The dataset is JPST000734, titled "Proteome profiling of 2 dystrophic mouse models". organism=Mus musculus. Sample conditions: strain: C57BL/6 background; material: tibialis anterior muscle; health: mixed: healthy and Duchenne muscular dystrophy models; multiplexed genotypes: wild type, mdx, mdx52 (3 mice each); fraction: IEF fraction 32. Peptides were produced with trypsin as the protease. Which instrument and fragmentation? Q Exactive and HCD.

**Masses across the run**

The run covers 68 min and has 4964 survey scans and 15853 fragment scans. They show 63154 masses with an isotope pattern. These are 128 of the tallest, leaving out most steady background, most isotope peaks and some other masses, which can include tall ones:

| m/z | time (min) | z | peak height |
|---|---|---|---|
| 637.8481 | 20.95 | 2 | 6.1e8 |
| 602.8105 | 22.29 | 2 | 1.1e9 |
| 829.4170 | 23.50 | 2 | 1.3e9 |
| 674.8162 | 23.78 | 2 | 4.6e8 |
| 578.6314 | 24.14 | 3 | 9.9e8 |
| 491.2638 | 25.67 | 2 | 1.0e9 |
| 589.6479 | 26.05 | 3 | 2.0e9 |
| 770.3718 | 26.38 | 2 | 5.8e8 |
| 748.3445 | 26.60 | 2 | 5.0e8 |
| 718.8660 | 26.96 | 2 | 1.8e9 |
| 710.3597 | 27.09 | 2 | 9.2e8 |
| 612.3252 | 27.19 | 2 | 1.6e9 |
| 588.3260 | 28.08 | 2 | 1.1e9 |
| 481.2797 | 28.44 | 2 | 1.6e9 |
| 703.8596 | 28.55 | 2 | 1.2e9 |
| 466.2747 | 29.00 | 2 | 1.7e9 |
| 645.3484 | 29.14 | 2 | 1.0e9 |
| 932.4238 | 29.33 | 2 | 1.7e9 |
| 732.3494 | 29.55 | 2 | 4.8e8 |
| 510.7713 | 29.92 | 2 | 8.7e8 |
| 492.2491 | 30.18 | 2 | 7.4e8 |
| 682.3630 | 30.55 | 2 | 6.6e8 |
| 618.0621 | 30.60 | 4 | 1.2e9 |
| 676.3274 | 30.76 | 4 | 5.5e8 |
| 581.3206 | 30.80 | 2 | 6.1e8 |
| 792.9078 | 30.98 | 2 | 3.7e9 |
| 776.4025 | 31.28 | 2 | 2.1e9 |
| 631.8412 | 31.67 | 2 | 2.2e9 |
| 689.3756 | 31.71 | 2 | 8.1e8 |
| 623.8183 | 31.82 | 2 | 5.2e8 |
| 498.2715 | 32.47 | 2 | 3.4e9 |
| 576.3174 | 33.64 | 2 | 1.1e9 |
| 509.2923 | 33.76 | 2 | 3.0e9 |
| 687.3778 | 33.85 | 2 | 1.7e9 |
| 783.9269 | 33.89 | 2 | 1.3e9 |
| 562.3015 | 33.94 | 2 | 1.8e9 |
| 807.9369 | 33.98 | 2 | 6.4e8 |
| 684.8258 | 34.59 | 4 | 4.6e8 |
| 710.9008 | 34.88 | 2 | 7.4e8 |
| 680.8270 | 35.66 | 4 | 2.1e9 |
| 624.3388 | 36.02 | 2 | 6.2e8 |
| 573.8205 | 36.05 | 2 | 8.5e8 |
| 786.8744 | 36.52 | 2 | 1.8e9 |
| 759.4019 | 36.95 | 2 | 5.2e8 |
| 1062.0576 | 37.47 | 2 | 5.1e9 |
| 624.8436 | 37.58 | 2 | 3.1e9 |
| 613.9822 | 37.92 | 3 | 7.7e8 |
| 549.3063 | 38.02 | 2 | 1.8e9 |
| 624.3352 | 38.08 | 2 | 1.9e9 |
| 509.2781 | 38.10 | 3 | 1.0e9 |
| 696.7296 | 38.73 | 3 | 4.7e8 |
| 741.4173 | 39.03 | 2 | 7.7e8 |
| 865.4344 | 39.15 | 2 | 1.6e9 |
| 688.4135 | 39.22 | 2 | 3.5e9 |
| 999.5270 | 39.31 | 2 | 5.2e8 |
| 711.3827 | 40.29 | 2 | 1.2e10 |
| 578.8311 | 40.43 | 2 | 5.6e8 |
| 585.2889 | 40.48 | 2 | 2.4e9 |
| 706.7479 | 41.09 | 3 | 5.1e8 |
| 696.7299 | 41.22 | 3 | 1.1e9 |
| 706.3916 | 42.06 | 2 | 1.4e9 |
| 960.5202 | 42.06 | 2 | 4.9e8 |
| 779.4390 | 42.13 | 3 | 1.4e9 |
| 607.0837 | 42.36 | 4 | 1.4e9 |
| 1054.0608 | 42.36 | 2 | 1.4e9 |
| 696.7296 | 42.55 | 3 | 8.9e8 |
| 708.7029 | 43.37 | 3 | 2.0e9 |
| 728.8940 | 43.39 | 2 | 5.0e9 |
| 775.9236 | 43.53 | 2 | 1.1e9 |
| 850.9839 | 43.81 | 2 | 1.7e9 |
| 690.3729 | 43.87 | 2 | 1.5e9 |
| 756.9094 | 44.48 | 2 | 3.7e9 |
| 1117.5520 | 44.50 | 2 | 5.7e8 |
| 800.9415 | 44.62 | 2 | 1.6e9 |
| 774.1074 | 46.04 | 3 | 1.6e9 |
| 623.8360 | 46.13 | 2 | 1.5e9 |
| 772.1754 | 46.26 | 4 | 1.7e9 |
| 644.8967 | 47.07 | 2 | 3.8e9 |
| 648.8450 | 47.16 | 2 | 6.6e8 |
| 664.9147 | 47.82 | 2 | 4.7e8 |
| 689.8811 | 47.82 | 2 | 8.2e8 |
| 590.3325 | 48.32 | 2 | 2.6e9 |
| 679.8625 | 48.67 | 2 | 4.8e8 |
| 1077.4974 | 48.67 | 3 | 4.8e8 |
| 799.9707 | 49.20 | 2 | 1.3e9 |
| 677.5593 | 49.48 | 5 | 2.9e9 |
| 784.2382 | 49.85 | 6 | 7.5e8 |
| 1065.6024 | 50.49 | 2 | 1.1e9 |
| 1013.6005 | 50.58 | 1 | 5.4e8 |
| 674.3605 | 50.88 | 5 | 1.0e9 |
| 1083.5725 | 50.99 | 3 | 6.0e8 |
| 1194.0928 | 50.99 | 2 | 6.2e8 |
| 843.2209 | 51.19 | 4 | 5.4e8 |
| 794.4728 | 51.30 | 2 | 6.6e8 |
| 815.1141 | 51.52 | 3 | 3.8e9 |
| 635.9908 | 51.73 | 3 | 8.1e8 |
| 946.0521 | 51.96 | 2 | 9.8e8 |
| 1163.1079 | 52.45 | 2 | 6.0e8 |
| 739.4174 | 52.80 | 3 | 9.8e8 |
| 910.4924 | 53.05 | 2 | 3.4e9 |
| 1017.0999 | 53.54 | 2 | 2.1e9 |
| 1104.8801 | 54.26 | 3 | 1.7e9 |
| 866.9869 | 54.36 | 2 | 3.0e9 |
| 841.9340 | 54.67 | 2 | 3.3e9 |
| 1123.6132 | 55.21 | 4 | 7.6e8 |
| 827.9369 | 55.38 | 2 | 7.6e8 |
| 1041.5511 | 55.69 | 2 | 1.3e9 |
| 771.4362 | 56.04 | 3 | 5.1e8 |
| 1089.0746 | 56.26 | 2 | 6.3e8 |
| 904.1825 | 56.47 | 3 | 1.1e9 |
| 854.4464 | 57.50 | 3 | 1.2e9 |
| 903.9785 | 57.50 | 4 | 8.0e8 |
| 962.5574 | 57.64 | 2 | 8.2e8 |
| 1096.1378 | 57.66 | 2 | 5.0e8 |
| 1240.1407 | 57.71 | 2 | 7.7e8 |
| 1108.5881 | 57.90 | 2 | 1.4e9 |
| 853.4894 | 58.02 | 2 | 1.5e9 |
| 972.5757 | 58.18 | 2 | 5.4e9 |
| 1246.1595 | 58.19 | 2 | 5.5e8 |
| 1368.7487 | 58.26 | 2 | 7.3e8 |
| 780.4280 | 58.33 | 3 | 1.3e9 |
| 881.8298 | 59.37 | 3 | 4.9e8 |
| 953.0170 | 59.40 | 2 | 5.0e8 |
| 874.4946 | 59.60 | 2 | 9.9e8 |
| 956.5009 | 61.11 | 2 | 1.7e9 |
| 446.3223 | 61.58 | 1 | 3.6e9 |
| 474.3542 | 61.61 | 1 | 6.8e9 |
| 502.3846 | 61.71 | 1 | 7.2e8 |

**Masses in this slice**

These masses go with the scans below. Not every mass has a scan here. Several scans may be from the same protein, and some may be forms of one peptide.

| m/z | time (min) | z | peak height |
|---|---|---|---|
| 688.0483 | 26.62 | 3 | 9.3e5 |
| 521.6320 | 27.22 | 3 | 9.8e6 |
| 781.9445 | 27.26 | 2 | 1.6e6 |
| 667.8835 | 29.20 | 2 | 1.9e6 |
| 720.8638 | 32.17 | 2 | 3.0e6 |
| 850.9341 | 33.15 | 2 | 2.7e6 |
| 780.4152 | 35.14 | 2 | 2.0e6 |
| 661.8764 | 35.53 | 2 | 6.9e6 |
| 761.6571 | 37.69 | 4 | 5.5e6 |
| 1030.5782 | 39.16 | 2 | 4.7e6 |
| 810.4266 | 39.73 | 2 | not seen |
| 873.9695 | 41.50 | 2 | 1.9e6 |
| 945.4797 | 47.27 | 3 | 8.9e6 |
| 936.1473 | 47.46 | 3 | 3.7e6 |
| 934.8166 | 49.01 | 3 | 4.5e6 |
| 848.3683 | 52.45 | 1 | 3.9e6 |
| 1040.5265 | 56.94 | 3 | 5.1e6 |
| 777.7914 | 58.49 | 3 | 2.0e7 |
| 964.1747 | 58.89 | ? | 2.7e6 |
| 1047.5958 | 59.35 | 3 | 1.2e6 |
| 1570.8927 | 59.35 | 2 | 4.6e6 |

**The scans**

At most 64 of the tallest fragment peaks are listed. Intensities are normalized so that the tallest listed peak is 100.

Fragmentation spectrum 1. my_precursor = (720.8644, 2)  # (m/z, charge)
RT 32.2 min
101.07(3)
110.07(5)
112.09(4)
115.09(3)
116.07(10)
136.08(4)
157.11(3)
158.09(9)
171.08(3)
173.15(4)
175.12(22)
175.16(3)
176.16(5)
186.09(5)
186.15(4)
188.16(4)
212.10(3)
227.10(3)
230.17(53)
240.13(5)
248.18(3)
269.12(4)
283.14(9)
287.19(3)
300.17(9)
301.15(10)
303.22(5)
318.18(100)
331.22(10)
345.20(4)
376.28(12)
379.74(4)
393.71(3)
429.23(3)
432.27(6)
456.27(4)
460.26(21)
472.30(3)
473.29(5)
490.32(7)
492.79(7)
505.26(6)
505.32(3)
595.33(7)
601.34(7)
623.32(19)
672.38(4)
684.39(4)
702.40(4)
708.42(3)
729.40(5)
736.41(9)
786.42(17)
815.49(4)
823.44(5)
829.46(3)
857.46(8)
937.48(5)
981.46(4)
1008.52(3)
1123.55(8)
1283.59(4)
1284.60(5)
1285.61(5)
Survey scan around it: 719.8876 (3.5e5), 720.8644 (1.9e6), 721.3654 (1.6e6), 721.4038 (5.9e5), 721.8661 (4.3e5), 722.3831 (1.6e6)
Proposed peptides:
1. (tmt)-TEYLSNADE(me)R (0.90)
Source protein: Cytoplasmic dynein 1 heavy chain 1 (Dync1h1, Q9JHU4)
Peaks accounted for: 112.09 (imm R-NH3), 136.08 (imm Y), 157.11 (y1-H2O), 158.09 (y1-NH3), 175.12 (y1), 186.09 (int(NA)), 230.17 (cleaved tag), 300.17 (y2-H2O), 301.15 (y2-NH3), 303.22 (a1), 318.18 (y2), 331.22 (b1), 432.27 (a2), 460.26 (b2), 595.33 (a3), 623.32 (b3), 708.42 (a4), 736.41 (b4), 823.44 (b5), 937.48 (b6), 981.46 (y8), 1008.52 (b7), 1123.55 (b8)

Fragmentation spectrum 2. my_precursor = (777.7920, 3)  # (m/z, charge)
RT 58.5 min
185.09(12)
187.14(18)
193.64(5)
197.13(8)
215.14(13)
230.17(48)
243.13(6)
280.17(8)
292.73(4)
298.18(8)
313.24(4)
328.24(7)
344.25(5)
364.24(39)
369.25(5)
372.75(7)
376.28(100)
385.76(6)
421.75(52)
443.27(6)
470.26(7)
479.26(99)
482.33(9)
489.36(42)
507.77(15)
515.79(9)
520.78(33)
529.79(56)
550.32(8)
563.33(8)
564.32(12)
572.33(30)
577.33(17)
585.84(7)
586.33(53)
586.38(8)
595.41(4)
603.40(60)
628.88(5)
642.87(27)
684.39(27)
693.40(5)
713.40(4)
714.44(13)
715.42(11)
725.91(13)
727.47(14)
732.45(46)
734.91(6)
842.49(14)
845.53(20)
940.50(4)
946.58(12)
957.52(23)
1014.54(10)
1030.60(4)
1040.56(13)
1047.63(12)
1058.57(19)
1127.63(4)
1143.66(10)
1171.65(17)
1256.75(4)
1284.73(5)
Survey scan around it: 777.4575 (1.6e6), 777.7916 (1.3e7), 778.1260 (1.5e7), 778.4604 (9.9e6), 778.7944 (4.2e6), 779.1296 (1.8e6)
Proposed peptides:
1. (tmt)-RILDDDTIITTLENLK(tmt) (0.99)
Source protein: Cytoplasmic dynein 1 heavy chain 1 (Dync1h1, Q9JHU4)
Peaks accounted for: 187.14 (int(TI-CO)), 193.64 (b1²⁺), 197.13 (int(TI-H2O)), 215.14 (int(TI)), 230.17 (cleaved tag), 243.13 (int(LE)), 364.24 (b4²⁺), 376.28 (y1), 421.75 (b5²⁺), 470.26 (b6-H2O²⁺), 479.26 (b6²⁺), 482.33 (b2-NH3), 489.36 (y2), 520.78 (b7-H2O²⁺), 529.79 (b7²⁺), 577.33 (b8-H2O²⁺), 586.33 (b8²⁺), 586.38 (y3-NH3), 595.41 (b3-NH3), 603.40 (y3), 642.87 (b9²⁺), 684.39 (b10-H2O²⁺), 693.40 (b10²⁺), 714.44 (y4-H2O), 715.42 (y4-NH3), 727.47 (b4), 732.45 (y4), 734.91 (b11-H2O²⁺), 842.49 (b5), 845.53 (y5), 940.50 (b6-NH3), 946.58 (y6), 957.52 (b6), 1030.60 (y7-NH3), 1040.56 (b7-H2O), 1047.63 (y7), 1058.57 (b7), 1143.66 (a8), 1171.65 (b8), 1256.75 (a9), 1284.73 (b9)

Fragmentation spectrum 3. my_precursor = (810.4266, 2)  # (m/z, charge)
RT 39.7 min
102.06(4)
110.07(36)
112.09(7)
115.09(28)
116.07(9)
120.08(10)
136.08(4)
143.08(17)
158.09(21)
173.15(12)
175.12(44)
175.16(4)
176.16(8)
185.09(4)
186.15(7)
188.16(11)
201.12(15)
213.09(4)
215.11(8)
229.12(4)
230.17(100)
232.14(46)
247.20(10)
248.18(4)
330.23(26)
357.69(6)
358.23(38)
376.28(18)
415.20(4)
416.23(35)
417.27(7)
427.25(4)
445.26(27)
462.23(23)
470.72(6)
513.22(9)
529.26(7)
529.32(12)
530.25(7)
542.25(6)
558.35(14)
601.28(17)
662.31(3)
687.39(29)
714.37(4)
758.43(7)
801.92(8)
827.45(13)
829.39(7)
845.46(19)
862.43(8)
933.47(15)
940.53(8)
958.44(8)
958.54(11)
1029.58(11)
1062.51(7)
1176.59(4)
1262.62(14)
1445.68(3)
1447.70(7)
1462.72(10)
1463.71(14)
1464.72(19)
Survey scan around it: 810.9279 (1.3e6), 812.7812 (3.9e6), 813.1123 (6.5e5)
Proposed peptides:
1. (tmt)-QSLEASLAETEGR (0.99)
Source protein: Keratin, type I cytoskeletal 10 (KRT10, P13645, Homo sapiens) (or a close relative), a common contaminant
Peaks accounted for: 102.06 (imm E), 112.09 (imm R-NH3), 158.09 (y1-NH3), 175.12 (y1), 201.12 (int(SL)), 215.11 (y2-NH3), 230.17 (cleaved tag), 232.14 (y2), 330.23 (a1), 358.23 (b1), 417.27 (a2), 427.25 (b2-H2O), 445.26 (b2), 462.23 (y4), 558.35 (b3), 662.31 (y6), 687.39 (b4), 758.43 (b5), 801.92 (parent-NH3²⁺), 827.45 (b6-H2O), 845.46 (b6), 862.43 (y8), 933.47 (y9), 940.53 (b7-H2O), 958.54 (b7), 1029.58 (b8), 1062.51 (y10), 1262.62 (y12)

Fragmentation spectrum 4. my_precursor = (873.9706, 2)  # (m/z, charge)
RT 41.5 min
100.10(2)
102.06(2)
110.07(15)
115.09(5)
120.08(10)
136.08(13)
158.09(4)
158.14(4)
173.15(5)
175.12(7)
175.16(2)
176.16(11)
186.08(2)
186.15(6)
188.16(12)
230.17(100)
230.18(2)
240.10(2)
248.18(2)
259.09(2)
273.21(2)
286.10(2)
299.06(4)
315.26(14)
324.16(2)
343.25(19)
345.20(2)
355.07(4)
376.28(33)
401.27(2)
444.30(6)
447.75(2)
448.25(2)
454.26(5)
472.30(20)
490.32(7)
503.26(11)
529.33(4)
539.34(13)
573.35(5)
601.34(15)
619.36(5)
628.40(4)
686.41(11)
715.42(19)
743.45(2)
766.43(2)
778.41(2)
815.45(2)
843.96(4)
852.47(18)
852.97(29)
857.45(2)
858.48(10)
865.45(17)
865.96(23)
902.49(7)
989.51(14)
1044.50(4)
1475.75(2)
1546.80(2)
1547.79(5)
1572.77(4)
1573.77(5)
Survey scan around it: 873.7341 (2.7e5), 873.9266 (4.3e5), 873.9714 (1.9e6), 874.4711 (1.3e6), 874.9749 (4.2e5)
Proposed peptides:
1. (tmt)-LEERSSEFYK(tmt) via the M+1 peak (0.90)
Source protein: MICOS complex subunit Mic19 (Chchd3, Q9CRB9)
Peaks accounted for: 102.06 (imm E), 120.08 (imm F), 136.08 (imm Y), 230.17 (cleaved tag), 315.26 (a1), 343.25 (b1), 376.28 (y1), 444.30 (a2), 472.30 (b2), 539.34 (y2), 573.35 (a3), 601.34 (b3), 686.41 (y3), 815.45 (y4), 902.49 (y5), 989.51 (y6)

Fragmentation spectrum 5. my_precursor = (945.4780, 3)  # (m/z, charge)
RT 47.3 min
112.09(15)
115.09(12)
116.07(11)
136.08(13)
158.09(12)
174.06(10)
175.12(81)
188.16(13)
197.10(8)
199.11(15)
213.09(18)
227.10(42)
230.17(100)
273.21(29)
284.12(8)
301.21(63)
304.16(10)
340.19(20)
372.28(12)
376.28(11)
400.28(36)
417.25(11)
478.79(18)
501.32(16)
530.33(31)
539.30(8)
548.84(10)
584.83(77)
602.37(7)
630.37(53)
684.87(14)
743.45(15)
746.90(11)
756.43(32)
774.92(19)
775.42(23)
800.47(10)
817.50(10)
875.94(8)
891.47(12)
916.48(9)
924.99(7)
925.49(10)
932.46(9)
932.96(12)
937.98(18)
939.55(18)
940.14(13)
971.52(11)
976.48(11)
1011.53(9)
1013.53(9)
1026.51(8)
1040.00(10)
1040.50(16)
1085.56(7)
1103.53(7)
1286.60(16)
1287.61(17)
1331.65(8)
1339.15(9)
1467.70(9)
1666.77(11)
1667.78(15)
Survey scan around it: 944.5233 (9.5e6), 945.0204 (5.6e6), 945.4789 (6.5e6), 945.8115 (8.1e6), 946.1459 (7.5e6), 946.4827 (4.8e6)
Proposed peptides:
1. (tmt)-AVTELGRPDAEYW(diox)NSQPEILER (0.90)
Source protein: H-2 class II histocompatibility antigen, A beta chain (H2-Ab1, P14483)
Peaks accounted for: 112.09 (imm R-NH3), 136.08 (imm Y), 158.09 (y1-NH3), 175.12 (y1), 199.11 (int(PE-CO)), 213.09 (int(PD)), 227.10 (int(PE)), 230.17 (cleaved tag), 273.21 (a1), 284.12 (int(PDA)), 301.21 (b1), 304.16 (y2), 340.19 (int(PEI)), 372.28 (a2), 400.28 (b2), 417.25 (y3), 478.79 (b7²⁺), 501.32 (b3), 530.33 (y4), 584.83 (b9²⁺), 602.37 (a4), 630.37 (b4), 684.87 (b11²⁺), 743.45 (b5), 756.43 (y6), 800.47 (b6), 932.46 (b14²⁺), 932.96 (b14²⁺ isotope), 939.55 (b7-NH3), 971.52 (y8), 1040.00 (b16²⁺), 1040.50 (b16²⁺ isotope), 1085.56 (y9), 1286.60 (y10-NH3), 1287.61 (y10-NH3 isotope), 1666.77 (y13), 1667.78 (y13 isotope)

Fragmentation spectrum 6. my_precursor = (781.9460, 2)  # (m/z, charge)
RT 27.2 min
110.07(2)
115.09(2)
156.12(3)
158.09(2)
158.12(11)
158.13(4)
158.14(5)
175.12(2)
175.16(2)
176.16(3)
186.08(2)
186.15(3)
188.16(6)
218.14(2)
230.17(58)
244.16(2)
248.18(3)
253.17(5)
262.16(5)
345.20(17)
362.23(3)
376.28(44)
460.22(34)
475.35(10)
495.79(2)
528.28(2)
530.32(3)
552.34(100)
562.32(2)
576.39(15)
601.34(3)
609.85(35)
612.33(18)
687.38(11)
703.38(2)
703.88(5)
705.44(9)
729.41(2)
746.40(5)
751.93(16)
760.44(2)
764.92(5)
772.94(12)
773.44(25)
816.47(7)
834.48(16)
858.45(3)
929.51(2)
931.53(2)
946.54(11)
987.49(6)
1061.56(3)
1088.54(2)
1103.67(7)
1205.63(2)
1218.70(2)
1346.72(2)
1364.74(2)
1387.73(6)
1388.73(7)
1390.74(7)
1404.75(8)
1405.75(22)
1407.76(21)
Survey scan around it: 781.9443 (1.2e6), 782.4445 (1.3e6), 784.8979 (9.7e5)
Proposed peptides:
1. (tmt)-DDLREETVK(tmt) (0.99)
Source protein: Isoform 2 of Leucine-rich repeat flightless-interacting protein 1 (Lrrfip1, Q3UZ39-2) (or a close relative)
Peaks accounted for: 230.17 (cleaved tag), 345.20 (b1), 376.28 (y1), 460.22 (b2), 475.35 (y2), 495.79 (y6²⁺), 528.28 (int(LREE)), 552.34 (y7²⁺), 576.39 (y3), 601.34 (y8-NH3²⁺), 609.85 (y8²⁺), 705.44 (y4), 729.41 (b4), 772.94 (parent-H2O²⁺), 773.44 (parent-NH3²⁺), 816.47 (y5-H2O), 834.48 (y5), 858.45 (b5), 987.49 (b6), 1088.54 (b7), 1103.67 (y7), 1218.70 (y8)

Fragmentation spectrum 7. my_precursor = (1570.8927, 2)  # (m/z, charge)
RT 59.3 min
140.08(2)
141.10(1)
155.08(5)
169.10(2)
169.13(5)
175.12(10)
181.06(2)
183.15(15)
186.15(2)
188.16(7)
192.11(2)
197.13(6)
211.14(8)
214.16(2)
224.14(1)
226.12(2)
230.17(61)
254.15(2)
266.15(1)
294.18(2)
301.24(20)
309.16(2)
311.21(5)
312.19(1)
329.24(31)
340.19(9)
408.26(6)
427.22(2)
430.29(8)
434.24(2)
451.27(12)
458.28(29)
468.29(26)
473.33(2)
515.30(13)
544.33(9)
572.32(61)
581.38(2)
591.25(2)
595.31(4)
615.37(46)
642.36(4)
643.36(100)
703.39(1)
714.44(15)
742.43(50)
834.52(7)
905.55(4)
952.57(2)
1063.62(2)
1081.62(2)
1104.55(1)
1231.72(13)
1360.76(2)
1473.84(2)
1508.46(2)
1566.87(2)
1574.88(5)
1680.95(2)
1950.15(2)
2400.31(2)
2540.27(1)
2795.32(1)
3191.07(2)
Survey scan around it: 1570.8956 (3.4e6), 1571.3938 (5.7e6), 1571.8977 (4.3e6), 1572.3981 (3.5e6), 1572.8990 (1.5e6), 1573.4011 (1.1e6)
Proposed peptides:
1. (tmt)-VEGGAVPLESSVLVTIEPAGTAPGVIPPVR (0.99)
Source protein: Basement membrane-specific heparan sulfate proteoglycan core protein (Hspg2, E9PZ16)
Peaks accounted for: 141.10 (int(PA-CO)), 155.08 (int(PG)), 169.10 (int(PA)), 169.13 (int(VP-CO)), 175.12 (y1), 183.15 (int(PL-CO)), 197.13 (int(VP)), 211.14 (int(PL)), 226.12 (int(PAG)), 230.17 (cleaved tag), 254.15 (int(PGV)), 294.18 (int(PPV)), 301.24 (a1), 329.24 (b1), 340.19 (int(PLE)), 427.22 (int(PLES)), 430.29 (a2), 451.27 (y4-NH3), 458.28 (b2), 468.29 (y4), 515.30 (b3), 544.33 (a4), 572.32 (b4), 581.38 (y5), 615.37 (a5), 643.36 (b5), 714.44 (a6), 742.43 (b6), 834.52 (y8), 905.55 (y9), 952.57 (b8), 1063.62 (y11), 1081.62 (b9), 1231.72 (y13), 1360.76 (y14), 1473.84 (y15), 1574.88 (y16)

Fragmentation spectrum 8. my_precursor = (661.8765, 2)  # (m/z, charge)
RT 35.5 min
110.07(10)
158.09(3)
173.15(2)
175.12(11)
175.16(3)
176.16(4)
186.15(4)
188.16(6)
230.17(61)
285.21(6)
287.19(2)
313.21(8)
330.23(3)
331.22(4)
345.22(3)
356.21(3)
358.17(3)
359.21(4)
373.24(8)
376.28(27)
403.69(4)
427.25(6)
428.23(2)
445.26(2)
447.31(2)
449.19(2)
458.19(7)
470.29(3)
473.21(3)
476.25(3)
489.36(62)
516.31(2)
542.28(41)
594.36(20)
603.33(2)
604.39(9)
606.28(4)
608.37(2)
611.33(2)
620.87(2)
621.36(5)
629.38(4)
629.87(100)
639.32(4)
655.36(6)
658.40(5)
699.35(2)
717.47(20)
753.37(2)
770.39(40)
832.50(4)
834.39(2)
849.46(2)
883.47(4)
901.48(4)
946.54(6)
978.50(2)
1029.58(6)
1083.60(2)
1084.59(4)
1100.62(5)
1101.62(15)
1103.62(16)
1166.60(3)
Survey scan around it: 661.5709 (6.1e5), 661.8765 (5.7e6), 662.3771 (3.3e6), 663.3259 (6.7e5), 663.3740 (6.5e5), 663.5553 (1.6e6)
Proposed peptides:
1. (tmt)-M(ox)NDLDLK(tmt) (0.99)
Source protein: Kinesin-like protein KIF1B (Kif1b, Q60575)
Peaks accounted for: 230.17 (cleaved tag), 376.28 (y1), 427.25 (b2-CH4SO), 489.36 (y2), 542.28 (b3-CH4SO), 604.39 (y3), 606.28 (b3), 629.87 (parent-CH4SO²⁺), 655.36 (b4-CH4SO), 717.47 (y4), 770.39 (b5-CH4SO), 832.50 (y5), 834.39 (b5), 883.47 (b6-CH4SO), 946.54 (y6)

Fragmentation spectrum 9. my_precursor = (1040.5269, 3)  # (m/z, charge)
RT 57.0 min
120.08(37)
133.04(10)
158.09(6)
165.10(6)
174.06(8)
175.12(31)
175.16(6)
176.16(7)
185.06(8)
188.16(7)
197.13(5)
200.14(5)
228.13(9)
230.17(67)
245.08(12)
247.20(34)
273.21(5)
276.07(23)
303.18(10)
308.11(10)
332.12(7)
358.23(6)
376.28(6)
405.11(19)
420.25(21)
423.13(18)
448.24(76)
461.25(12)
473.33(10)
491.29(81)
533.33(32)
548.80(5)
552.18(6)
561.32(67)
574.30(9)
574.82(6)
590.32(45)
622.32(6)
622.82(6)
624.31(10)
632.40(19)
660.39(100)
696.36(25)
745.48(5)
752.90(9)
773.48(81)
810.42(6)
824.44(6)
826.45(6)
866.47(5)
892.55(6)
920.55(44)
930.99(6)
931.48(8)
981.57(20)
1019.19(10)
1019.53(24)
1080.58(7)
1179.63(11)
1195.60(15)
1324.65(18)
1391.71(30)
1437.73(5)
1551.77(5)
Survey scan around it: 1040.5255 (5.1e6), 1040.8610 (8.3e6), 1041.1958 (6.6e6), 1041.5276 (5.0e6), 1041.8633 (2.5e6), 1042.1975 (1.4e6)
Proposed peptides:
1. (tmt)-W(diox)LVLFC(cam)DEINLPDM(ox)DK(tmt)YGTQR (0.85)
Source protein: Cytoplasmic dynein 1 heavy chain 1 (Dync1h1, Q9JHU4)
Peaks accounted for: 120.08 (imm F), 133.04 (imm C(cam)), 158.09 (y1-NH3), 175.12 (y1), 200.14 (int(IN-CO)), 228.13 (int(IN)), 230.17 (cleaved tag), 245.08 (int(DE)), 276.07 (int(C(cam)D)), 303.18 (y2), 308.11 (int(FC(cam))), 405.11 (int(C(cam)DE)), 420.25 (a1), 423.13 (int(FC(cam)D)), 448.24 (b1), 461.25 (y4), 491.29 (y6²⁺), 533.33 (a2), 548.80 (y7²⁺), 552.18 (int(FC(cam)DE)), 561.32 (b2), 590.32 (y8-CH4SO²⁺), 622.32 (y8²⁺), 624.31 (y5), 632.40 (a3), 660.39 (b3), 745.48 (a4), 773.48 (b4), 892.55 (a5), 920.55 (b5), 981.57 (y6), 1019.19 (parent-CH4SO³⁺), 1019.53 (parent-CH4SO³⁺ isotope), 1080.58 (b6), 1179.63 (y8-CH4SO), 1195.60 (b7), 1324.65 (b8), 1391.71 (y10-CH4SO), 1437.73 (b9), 1551.77 (b10)

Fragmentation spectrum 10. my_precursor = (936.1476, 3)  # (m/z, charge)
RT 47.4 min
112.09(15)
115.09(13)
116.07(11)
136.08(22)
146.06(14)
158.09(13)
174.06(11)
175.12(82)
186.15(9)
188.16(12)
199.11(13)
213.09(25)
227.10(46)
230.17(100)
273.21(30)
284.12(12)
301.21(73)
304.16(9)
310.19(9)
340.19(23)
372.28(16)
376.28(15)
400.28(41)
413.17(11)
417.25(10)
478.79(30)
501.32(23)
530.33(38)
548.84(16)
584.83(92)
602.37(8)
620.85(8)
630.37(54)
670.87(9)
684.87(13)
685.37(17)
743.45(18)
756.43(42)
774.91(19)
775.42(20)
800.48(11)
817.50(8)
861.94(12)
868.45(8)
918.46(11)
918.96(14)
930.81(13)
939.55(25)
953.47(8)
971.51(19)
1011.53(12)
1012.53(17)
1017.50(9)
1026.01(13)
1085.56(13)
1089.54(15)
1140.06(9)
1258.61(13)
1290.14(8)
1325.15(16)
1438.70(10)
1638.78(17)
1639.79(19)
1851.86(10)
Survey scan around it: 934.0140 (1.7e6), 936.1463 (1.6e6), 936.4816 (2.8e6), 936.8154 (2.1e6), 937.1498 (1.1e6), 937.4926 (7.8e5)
Relative to scan 5, this peptide measures about 27.99 Da lighter. Shared peaks include that scan's b11²⁺, y1, y2, y3, y4, y6, y8 and y9. Moved by the same mass, divided by the ion's charge: that scan's b14²⁺ to 918.46, b16²⁺ to 1026.01, y13 to 1638.78.
Proposed peptides:
1. (tmt)-AVTELGRPDAEYW(kyn)NSQPEILER (0.90)
Source protein: H-2 class II histocompatibility antigen, A beta chain (H2-Ab1, P14483)
Peaks accounted for: 112.09 (imm R-NH3), 136.08 (imm Y), 158.09 (y1-NH3), 175.12 (y1), 199.11 (int(PE-CO)), 213.09 (int(PD)), 227.10 (int(PE)), 230.17 (cleaved tag), 273.21 (a1), 284.12 (int(PDA)), 301.21 (b1), 304.16 (y2), 340.19 (int(PEI)), 372.28 (a2), 400.28 (b2), 413.17 (int(PDAE)), 417.25 (y3), 478.79 (b7²⁺), 501.32 (b3), 530.33 (y4), 584.83 (b9²⁺), 602.37 (a4), 630.37 (b4), 684.87 (b11²⁺), 685.37 (b11²⁺ isotope), 743.45 (b5), 756.43 (y6), 800.48 (b6), 918.46 (b14²⁺), 918.96 (b14²⁺ isotope), 939.55 (b7-NH3), 953.47 (b15-NH3²⁺), 971.51 (y8), 1017.50 (b16-NH3²⁺), 1026.01 (b16²⁺), 1085.56 (y9), 1258.61 (y10-NH3), 1438.70 (y11), 1638.78 (y13), 1639.79 (y13 isotope)

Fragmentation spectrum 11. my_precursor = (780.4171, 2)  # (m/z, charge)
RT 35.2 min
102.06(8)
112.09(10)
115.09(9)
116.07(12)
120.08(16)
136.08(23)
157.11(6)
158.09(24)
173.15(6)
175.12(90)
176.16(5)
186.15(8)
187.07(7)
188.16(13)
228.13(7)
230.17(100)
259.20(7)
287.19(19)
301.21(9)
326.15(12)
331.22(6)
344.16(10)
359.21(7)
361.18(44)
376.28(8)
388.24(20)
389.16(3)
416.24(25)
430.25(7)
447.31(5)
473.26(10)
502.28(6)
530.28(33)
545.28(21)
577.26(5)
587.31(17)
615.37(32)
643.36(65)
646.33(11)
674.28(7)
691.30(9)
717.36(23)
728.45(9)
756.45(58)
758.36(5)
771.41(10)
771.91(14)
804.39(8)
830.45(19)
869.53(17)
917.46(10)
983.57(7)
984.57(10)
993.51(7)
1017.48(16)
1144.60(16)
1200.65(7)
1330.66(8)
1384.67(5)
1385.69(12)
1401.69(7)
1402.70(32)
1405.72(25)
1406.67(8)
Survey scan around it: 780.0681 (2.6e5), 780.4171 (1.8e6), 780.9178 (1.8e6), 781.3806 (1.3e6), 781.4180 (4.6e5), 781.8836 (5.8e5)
Proposed peptides:
1. (tmt)-GEGGILINSQ(deam)GER (0.98)
Source protein: Succinate dehydrogenase [ubiquinone] flavoprotein subunit, mitochondrial (Sdha, Q8K2B3)
Peaks accounted for: 102.06 (imm E), 112.09 (imm R-NH3), 157.11 (y1-H2O), 158.09 (y1-NH3), 175.12 (y1), 187.07 (int(EG)), 228.13 (int(IN)), 230.17 (cleaved tag), 259.20 (a1), 287.19 (b1), 344.16 (y3-NH3), 361.18 (y3), 388.24 (a2), 416.24 (b2), 473.26 (b3), 502.28 (a4), 530.28 (b4), 577.26 (y5), 615.37 (a5), 643.36 (b5), 674.28 (y6-NH3), 691.30 (y6), 728.45 (a6), 756.45 (b6), 771.41 (parent-H2O²⁺), 771.91 (parent-NH3²⁺), 804.39 (y7), 869.53 (b7), 917.46 (y8), 983.57 (b8), 1144.60 (y11)

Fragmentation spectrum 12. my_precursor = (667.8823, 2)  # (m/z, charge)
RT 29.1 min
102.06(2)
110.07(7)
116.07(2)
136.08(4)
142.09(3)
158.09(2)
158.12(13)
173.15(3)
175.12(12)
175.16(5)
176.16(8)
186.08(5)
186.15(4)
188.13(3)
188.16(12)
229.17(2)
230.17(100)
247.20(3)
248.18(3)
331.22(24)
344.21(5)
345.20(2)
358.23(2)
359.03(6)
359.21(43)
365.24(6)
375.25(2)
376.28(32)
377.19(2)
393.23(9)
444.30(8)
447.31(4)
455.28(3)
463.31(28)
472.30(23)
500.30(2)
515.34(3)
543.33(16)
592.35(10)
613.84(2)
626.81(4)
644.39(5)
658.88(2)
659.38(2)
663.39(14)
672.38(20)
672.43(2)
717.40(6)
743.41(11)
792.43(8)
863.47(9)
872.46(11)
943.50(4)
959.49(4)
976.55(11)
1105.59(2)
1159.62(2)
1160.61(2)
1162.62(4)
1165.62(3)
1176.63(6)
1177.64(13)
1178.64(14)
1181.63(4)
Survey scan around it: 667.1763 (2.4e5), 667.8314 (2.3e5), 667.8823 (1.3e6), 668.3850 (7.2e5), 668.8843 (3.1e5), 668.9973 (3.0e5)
Proposed peptides:
1. (tmt)-ELAEAESK(tmt) (0.99)
Source protein: Periphilin-1 (Pphln1, Q8K2H1)
Peaks accounted for: 102.06 (imm E), 230.17 (cleaved tag), 331.22 (a1), 359.21 (b1), 376.28 (y1), 444.30 (a2), 463.31 (y2), 472.30 (b2), 515.34 (a3), 543.33 (b3), 592.35 (y3), 644.39 (a4), 658.88 (parent-H2O²⁺), 659.38 (parent-H2O²⁺ isotope), 663.39 (y4), 672.38 (b4), 743.41 (b5), 792.43 (y5), 863.47 (y6), 872.46 (b6), 959.49 (b7), 976.55 (y7)

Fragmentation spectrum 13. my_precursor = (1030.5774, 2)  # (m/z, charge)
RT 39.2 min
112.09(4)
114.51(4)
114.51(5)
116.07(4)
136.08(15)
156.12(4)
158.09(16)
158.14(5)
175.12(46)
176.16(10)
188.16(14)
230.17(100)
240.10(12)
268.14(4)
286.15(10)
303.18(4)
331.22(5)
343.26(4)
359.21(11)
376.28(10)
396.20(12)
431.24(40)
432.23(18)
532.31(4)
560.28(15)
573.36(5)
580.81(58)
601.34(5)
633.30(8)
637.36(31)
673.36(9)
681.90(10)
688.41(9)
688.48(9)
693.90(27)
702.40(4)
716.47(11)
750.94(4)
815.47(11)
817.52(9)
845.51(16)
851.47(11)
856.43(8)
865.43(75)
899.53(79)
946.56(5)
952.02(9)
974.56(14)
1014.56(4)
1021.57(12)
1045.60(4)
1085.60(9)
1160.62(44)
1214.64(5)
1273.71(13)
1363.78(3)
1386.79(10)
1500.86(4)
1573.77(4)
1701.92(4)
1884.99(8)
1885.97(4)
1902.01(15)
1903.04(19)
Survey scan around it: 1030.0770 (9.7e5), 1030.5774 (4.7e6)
Proposed peptides:
1. (tmt)-EK(tmt)EEADLLLEQQR via the M+1 peak (0.99)
Source protein: Kinesin-like protein KIF1B (Kif1b, Q60575) (or a close relative)
Peaks accounted for: 112.09 (imm R-NH3), 158.09 (y1-NH3), 175.12 (y1), 230.17 (cleaved tag), 286.15 (y2-NH3), 303.18 (y2), 331.22 (a1), 359.21 (b1), 431.24 (y3), 560.28 (y4), 580.81 (b6²⁺), 637.36 (b7²⁺), 673.36 (y5), 688.48 (a2), 693.90 (b8²⁺), 716.47 (b2), 817.52 (a3), 845.51 (b3), 899.53 (y7), 946.56 (a4), 974.56 (b4), 1014.56 (y8), 1021.57 (parent-NH3²⁺), 1045.60 (b5), 1085.60 (y9), 1160.62 (b6), 1214.64 (y10), 1273.71 (b7), 1386.79 (b8)

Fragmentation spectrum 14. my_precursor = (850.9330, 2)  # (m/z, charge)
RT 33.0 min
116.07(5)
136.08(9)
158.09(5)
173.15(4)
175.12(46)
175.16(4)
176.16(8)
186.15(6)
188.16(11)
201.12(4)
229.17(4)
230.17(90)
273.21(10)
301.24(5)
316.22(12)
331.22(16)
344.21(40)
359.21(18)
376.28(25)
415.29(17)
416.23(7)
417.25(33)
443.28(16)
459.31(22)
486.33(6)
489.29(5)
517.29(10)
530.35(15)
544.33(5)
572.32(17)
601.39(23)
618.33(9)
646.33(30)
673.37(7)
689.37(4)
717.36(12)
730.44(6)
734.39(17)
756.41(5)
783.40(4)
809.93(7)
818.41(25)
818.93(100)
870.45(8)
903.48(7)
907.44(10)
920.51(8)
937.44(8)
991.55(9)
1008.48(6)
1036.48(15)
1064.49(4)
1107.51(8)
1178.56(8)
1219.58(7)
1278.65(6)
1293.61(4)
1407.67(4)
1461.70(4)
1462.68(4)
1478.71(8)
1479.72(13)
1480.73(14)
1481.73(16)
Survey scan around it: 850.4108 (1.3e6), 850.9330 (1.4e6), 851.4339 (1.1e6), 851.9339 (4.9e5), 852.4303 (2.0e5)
Proposed peptides:
1. (tmt)-EGTEAW(kyn)EAAM(ox)K(tmt) (0.90)
Source protein: Cytoplasmic dynein 1 heavy chain 1 (Dync1h1, Q9JHU4)
Peaks accounted for: 230.17 (cleaved tag), 331.22 (a1), 359.21 (b1), 376.28 (y1), 416.23 (b2), 459.31 (y2-CH4SO), 489.29 (a3), 517.29 (b3), 530.35 (y3-CH4SO), 601.39 (y4-CH4SO), 618.33 (a4), 646.33 (b4), 689.37 (a5), 717.36 (b5), 730.44 (y5-CH4SO), 907.44 (b6), 920.51 (y6-CH4SO), 991.55 (y7-CH4SO), 1008.48 (a7), 1036.48 (b7), 1107.51 (b8), 1178.56 (b9), 1278.65 (y10-CH4SO)

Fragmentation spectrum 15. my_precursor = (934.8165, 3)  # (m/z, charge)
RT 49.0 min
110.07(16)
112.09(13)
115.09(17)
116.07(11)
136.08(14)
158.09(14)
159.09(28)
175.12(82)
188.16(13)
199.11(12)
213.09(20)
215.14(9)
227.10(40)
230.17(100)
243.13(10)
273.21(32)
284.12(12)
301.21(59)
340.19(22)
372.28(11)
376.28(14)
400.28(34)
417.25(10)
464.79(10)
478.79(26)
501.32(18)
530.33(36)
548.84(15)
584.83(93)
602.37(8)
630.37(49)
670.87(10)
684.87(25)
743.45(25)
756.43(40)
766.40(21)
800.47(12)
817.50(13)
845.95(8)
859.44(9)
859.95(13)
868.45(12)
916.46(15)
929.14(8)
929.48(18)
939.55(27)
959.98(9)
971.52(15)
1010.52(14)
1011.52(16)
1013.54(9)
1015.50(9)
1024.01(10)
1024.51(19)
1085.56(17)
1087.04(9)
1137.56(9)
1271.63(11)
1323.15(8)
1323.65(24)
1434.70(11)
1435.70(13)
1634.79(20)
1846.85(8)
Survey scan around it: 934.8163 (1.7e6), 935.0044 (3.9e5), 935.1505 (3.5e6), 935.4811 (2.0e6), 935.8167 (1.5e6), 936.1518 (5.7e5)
Against scan 10, this peptide measures about 3.99 Da lighter. The peaks in common include that scan's b9²⁺, b11²⁺, y1, y3, y4, y6, y8 and y9. Shifted by that mass, divided by the ion's charge: scan 10's b14²⁺ to 916.46, b16²⁺ to 1024.01, y11 to 1434.70, y13 to 1634.79.
Proposed peptides:
1. (tmt)-AVTELGRPDAEYWNSQPEILER (0.99)
Source protein: H-2 class II histocompatibility antigen, A beta chain (H2-Ab1, P14483)
Peaks accounted for: 112.09 (imm R-NH3), 136.08 (imm Y), 158.09 (y1-NH3), 159.09 (imm W), 175.12 (y1), 199.11 (int(PE-CO)), 213.09 (int(PD)), 215.14 (int(EL-CO)), 227.10 (int(PE)), 230.17 (cleaved tag), 243.13 (int(EL)), 273.21 (a1), 284.12 (int(PDA)), 301.21 (b1), 340.19 (int(PEI)), 372.28 (a2), 400.28 (b2), 417.25 (y3), 478.79 (b7²⁺), 501.32 (b3), 530.33 (y4), 584.83 (b9²⁺), 602.37 (a4), 630.37 (b4), 684.87 (b11²⁺), 743.45 (b5), 756.43 (y6), 766.40 (b12²⁺), 800.47 (b6), 859.44 (b13²⁺), 859.95 (b13²⁺ isotope), 916.46 (b14²⁺), 929.14 (parent-NH3³⁺), 929.48 (parent-NH3³⁺ isotope), 939.55 (b7-NH3), 959.98 (b15²⁺), 971.52 (y8), 1015.50 (b16-NH3²⁺), 1024.01 (b16²⁺), 1024.51 (b16²⁺ isotope), 1085.56 (y9), 1087.04 (y18²⁺), 1271.63 (y10), 1434.70 (y11), 1435.70 (y11 isotope), 1634.79 (y13), 1846.85 (y15)

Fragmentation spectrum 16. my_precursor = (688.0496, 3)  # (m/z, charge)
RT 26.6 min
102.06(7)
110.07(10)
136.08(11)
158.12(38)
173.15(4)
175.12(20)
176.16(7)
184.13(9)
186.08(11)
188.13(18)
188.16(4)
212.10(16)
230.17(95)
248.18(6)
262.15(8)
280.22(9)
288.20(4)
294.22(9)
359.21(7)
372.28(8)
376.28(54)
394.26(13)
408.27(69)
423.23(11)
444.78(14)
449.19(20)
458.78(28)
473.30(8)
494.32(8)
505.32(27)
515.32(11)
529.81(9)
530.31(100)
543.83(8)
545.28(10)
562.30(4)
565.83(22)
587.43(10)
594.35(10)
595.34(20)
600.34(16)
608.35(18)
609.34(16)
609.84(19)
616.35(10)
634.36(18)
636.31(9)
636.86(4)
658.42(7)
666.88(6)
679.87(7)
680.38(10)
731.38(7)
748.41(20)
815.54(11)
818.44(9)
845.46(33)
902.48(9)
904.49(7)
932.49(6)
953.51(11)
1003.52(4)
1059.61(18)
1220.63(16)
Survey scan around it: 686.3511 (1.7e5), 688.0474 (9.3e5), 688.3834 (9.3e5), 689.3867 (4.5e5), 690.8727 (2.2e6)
Proposed peptides:
1. (tmt)-K(tmt)LDEDASPNEEK(tmt) (0.99)
Source protein: Kinesin light chain (Klc2, Q91YS4)
Peaks accounted for: 102.06 (imm E), 212.10 (int(PN)), 230.17 (cleaved tag), 294.22 (b1²⁺), 376.28 (y1), 408.27 (b3²⁺), 423.23 (y5²⁺), 505.32 (y2), 530.31 (b5²⁺), 565.83 (b6²⁺), 587.43 (b1), 600.34 (b7-H2O²⁺), 609.34 (b7²⁺), 609.84 (b7²⁺ isotope), 616.35 (y3-H2O), 634.36 (y3), 731.38 (y4-NH3), 748.41 (y4), 815.54 (b3), 845.46 (y5), 932.49 (y6), 1003.52 (y7), 1059.61 (b5)

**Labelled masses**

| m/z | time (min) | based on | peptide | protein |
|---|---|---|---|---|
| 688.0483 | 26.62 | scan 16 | (tmt)-K(tmt)LDEDASPNEEK(tmt) | Klc2 |
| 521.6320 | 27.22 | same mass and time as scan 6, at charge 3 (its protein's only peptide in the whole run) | (tmt)-DDLREETVK(tmt) | Lrrfip1 (or a close relative) (rests on one peptide) |
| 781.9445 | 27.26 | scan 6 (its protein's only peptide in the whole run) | (tmt)-DDLREETVK(tmt) | Lrrfip1 (or a close relative) (rests on one peptide) |
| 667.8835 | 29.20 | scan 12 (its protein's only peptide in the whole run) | (tmt)-ELAEAESK(tmt) | Pphln1 (rests on one peptide) |
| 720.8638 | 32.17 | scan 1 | (tmt)-TEYLSNADE(me)R | Dync1h1 |
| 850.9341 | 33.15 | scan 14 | (tmt)-EGTEAW(kyn)EAAM(ox)K(tmt) | Dync1h1 |
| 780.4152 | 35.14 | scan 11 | (tmt)-GEGGILINSQ(deam)GER | Sdha |
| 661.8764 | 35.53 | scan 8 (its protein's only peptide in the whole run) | (tmt)-M(ox)NDLDLK(tmt) | Kif1b (rests on one peptide) |
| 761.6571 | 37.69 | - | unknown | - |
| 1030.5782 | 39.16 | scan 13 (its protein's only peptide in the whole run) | (tmt)-EK(tmt)EEADLLLEQQR via the M+1 peak | Kif1b (or a close relative) (rests on one peptide) |
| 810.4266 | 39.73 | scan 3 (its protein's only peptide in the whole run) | (tmt)-QSLEASLAETEGR | KRT10 of Homo sapiens (or a close relative), a contaminant (rests on one peptide) |
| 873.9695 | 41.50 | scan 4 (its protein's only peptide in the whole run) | (tmt)-LEERSSEFYK(tmt) via the M+1 peak | Chchd3 (rests on one peptide) |
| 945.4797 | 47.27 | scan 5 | (tmt)-AVTELGRPDAEYW(diox)NSQPEILER | H2-Ab1 |
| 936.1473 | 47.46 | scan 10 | (tmt)-AVTELGRPDAEYW(kyn)NSQPEILER | H2-Ab1 |
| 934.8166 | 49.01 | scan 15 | (tmt)-AVTELGRPDAEYWNSQPEILER | H2-Ab1 |
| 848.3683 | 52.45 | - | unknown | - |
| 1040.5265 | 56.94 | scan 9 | (tmt)-W(diox)LVLFC(cam)DEINLPDM(ox)DK(tmt)YGTQR | Dync1h1 |
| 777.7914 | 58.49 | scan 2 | (tmt)-RILDDDTIITTLENLK(tmt) | Dync1h1 |
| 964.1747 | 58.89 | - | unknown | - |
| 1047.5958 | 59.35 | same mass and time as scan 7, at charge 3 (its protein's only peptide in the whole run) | (tmt)-VEGGAVPLESSVLVTIEPAGTAPGVIPPVR | Hspg2 (rests on one peptide) |
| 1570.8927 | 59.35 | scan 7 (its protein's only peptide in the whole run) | (tmt)-VEGGAVPLESSVLVTIEPAGTAPGVIPPVR | Hspg2 (rests on one peptide) |

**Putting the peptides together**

- Scans 1, 2, 9 and 14: 4 peptides of Cytoplasmic dynein 1 heavy chain 1 (Dync1h1, Q9JHU4). These scans cover residues 539-549, 2656-2676, 3548-3557 and 3757-3772 of its 4644 residues.
- Scans 8 and 13: 2 peptides of Kinesin-like protein KIF1B (Kif1b, Q60575). These scans cover residues 692-704 and 1083-1089 of its 1816 residues. 1 of the peptides could also come from a close relative.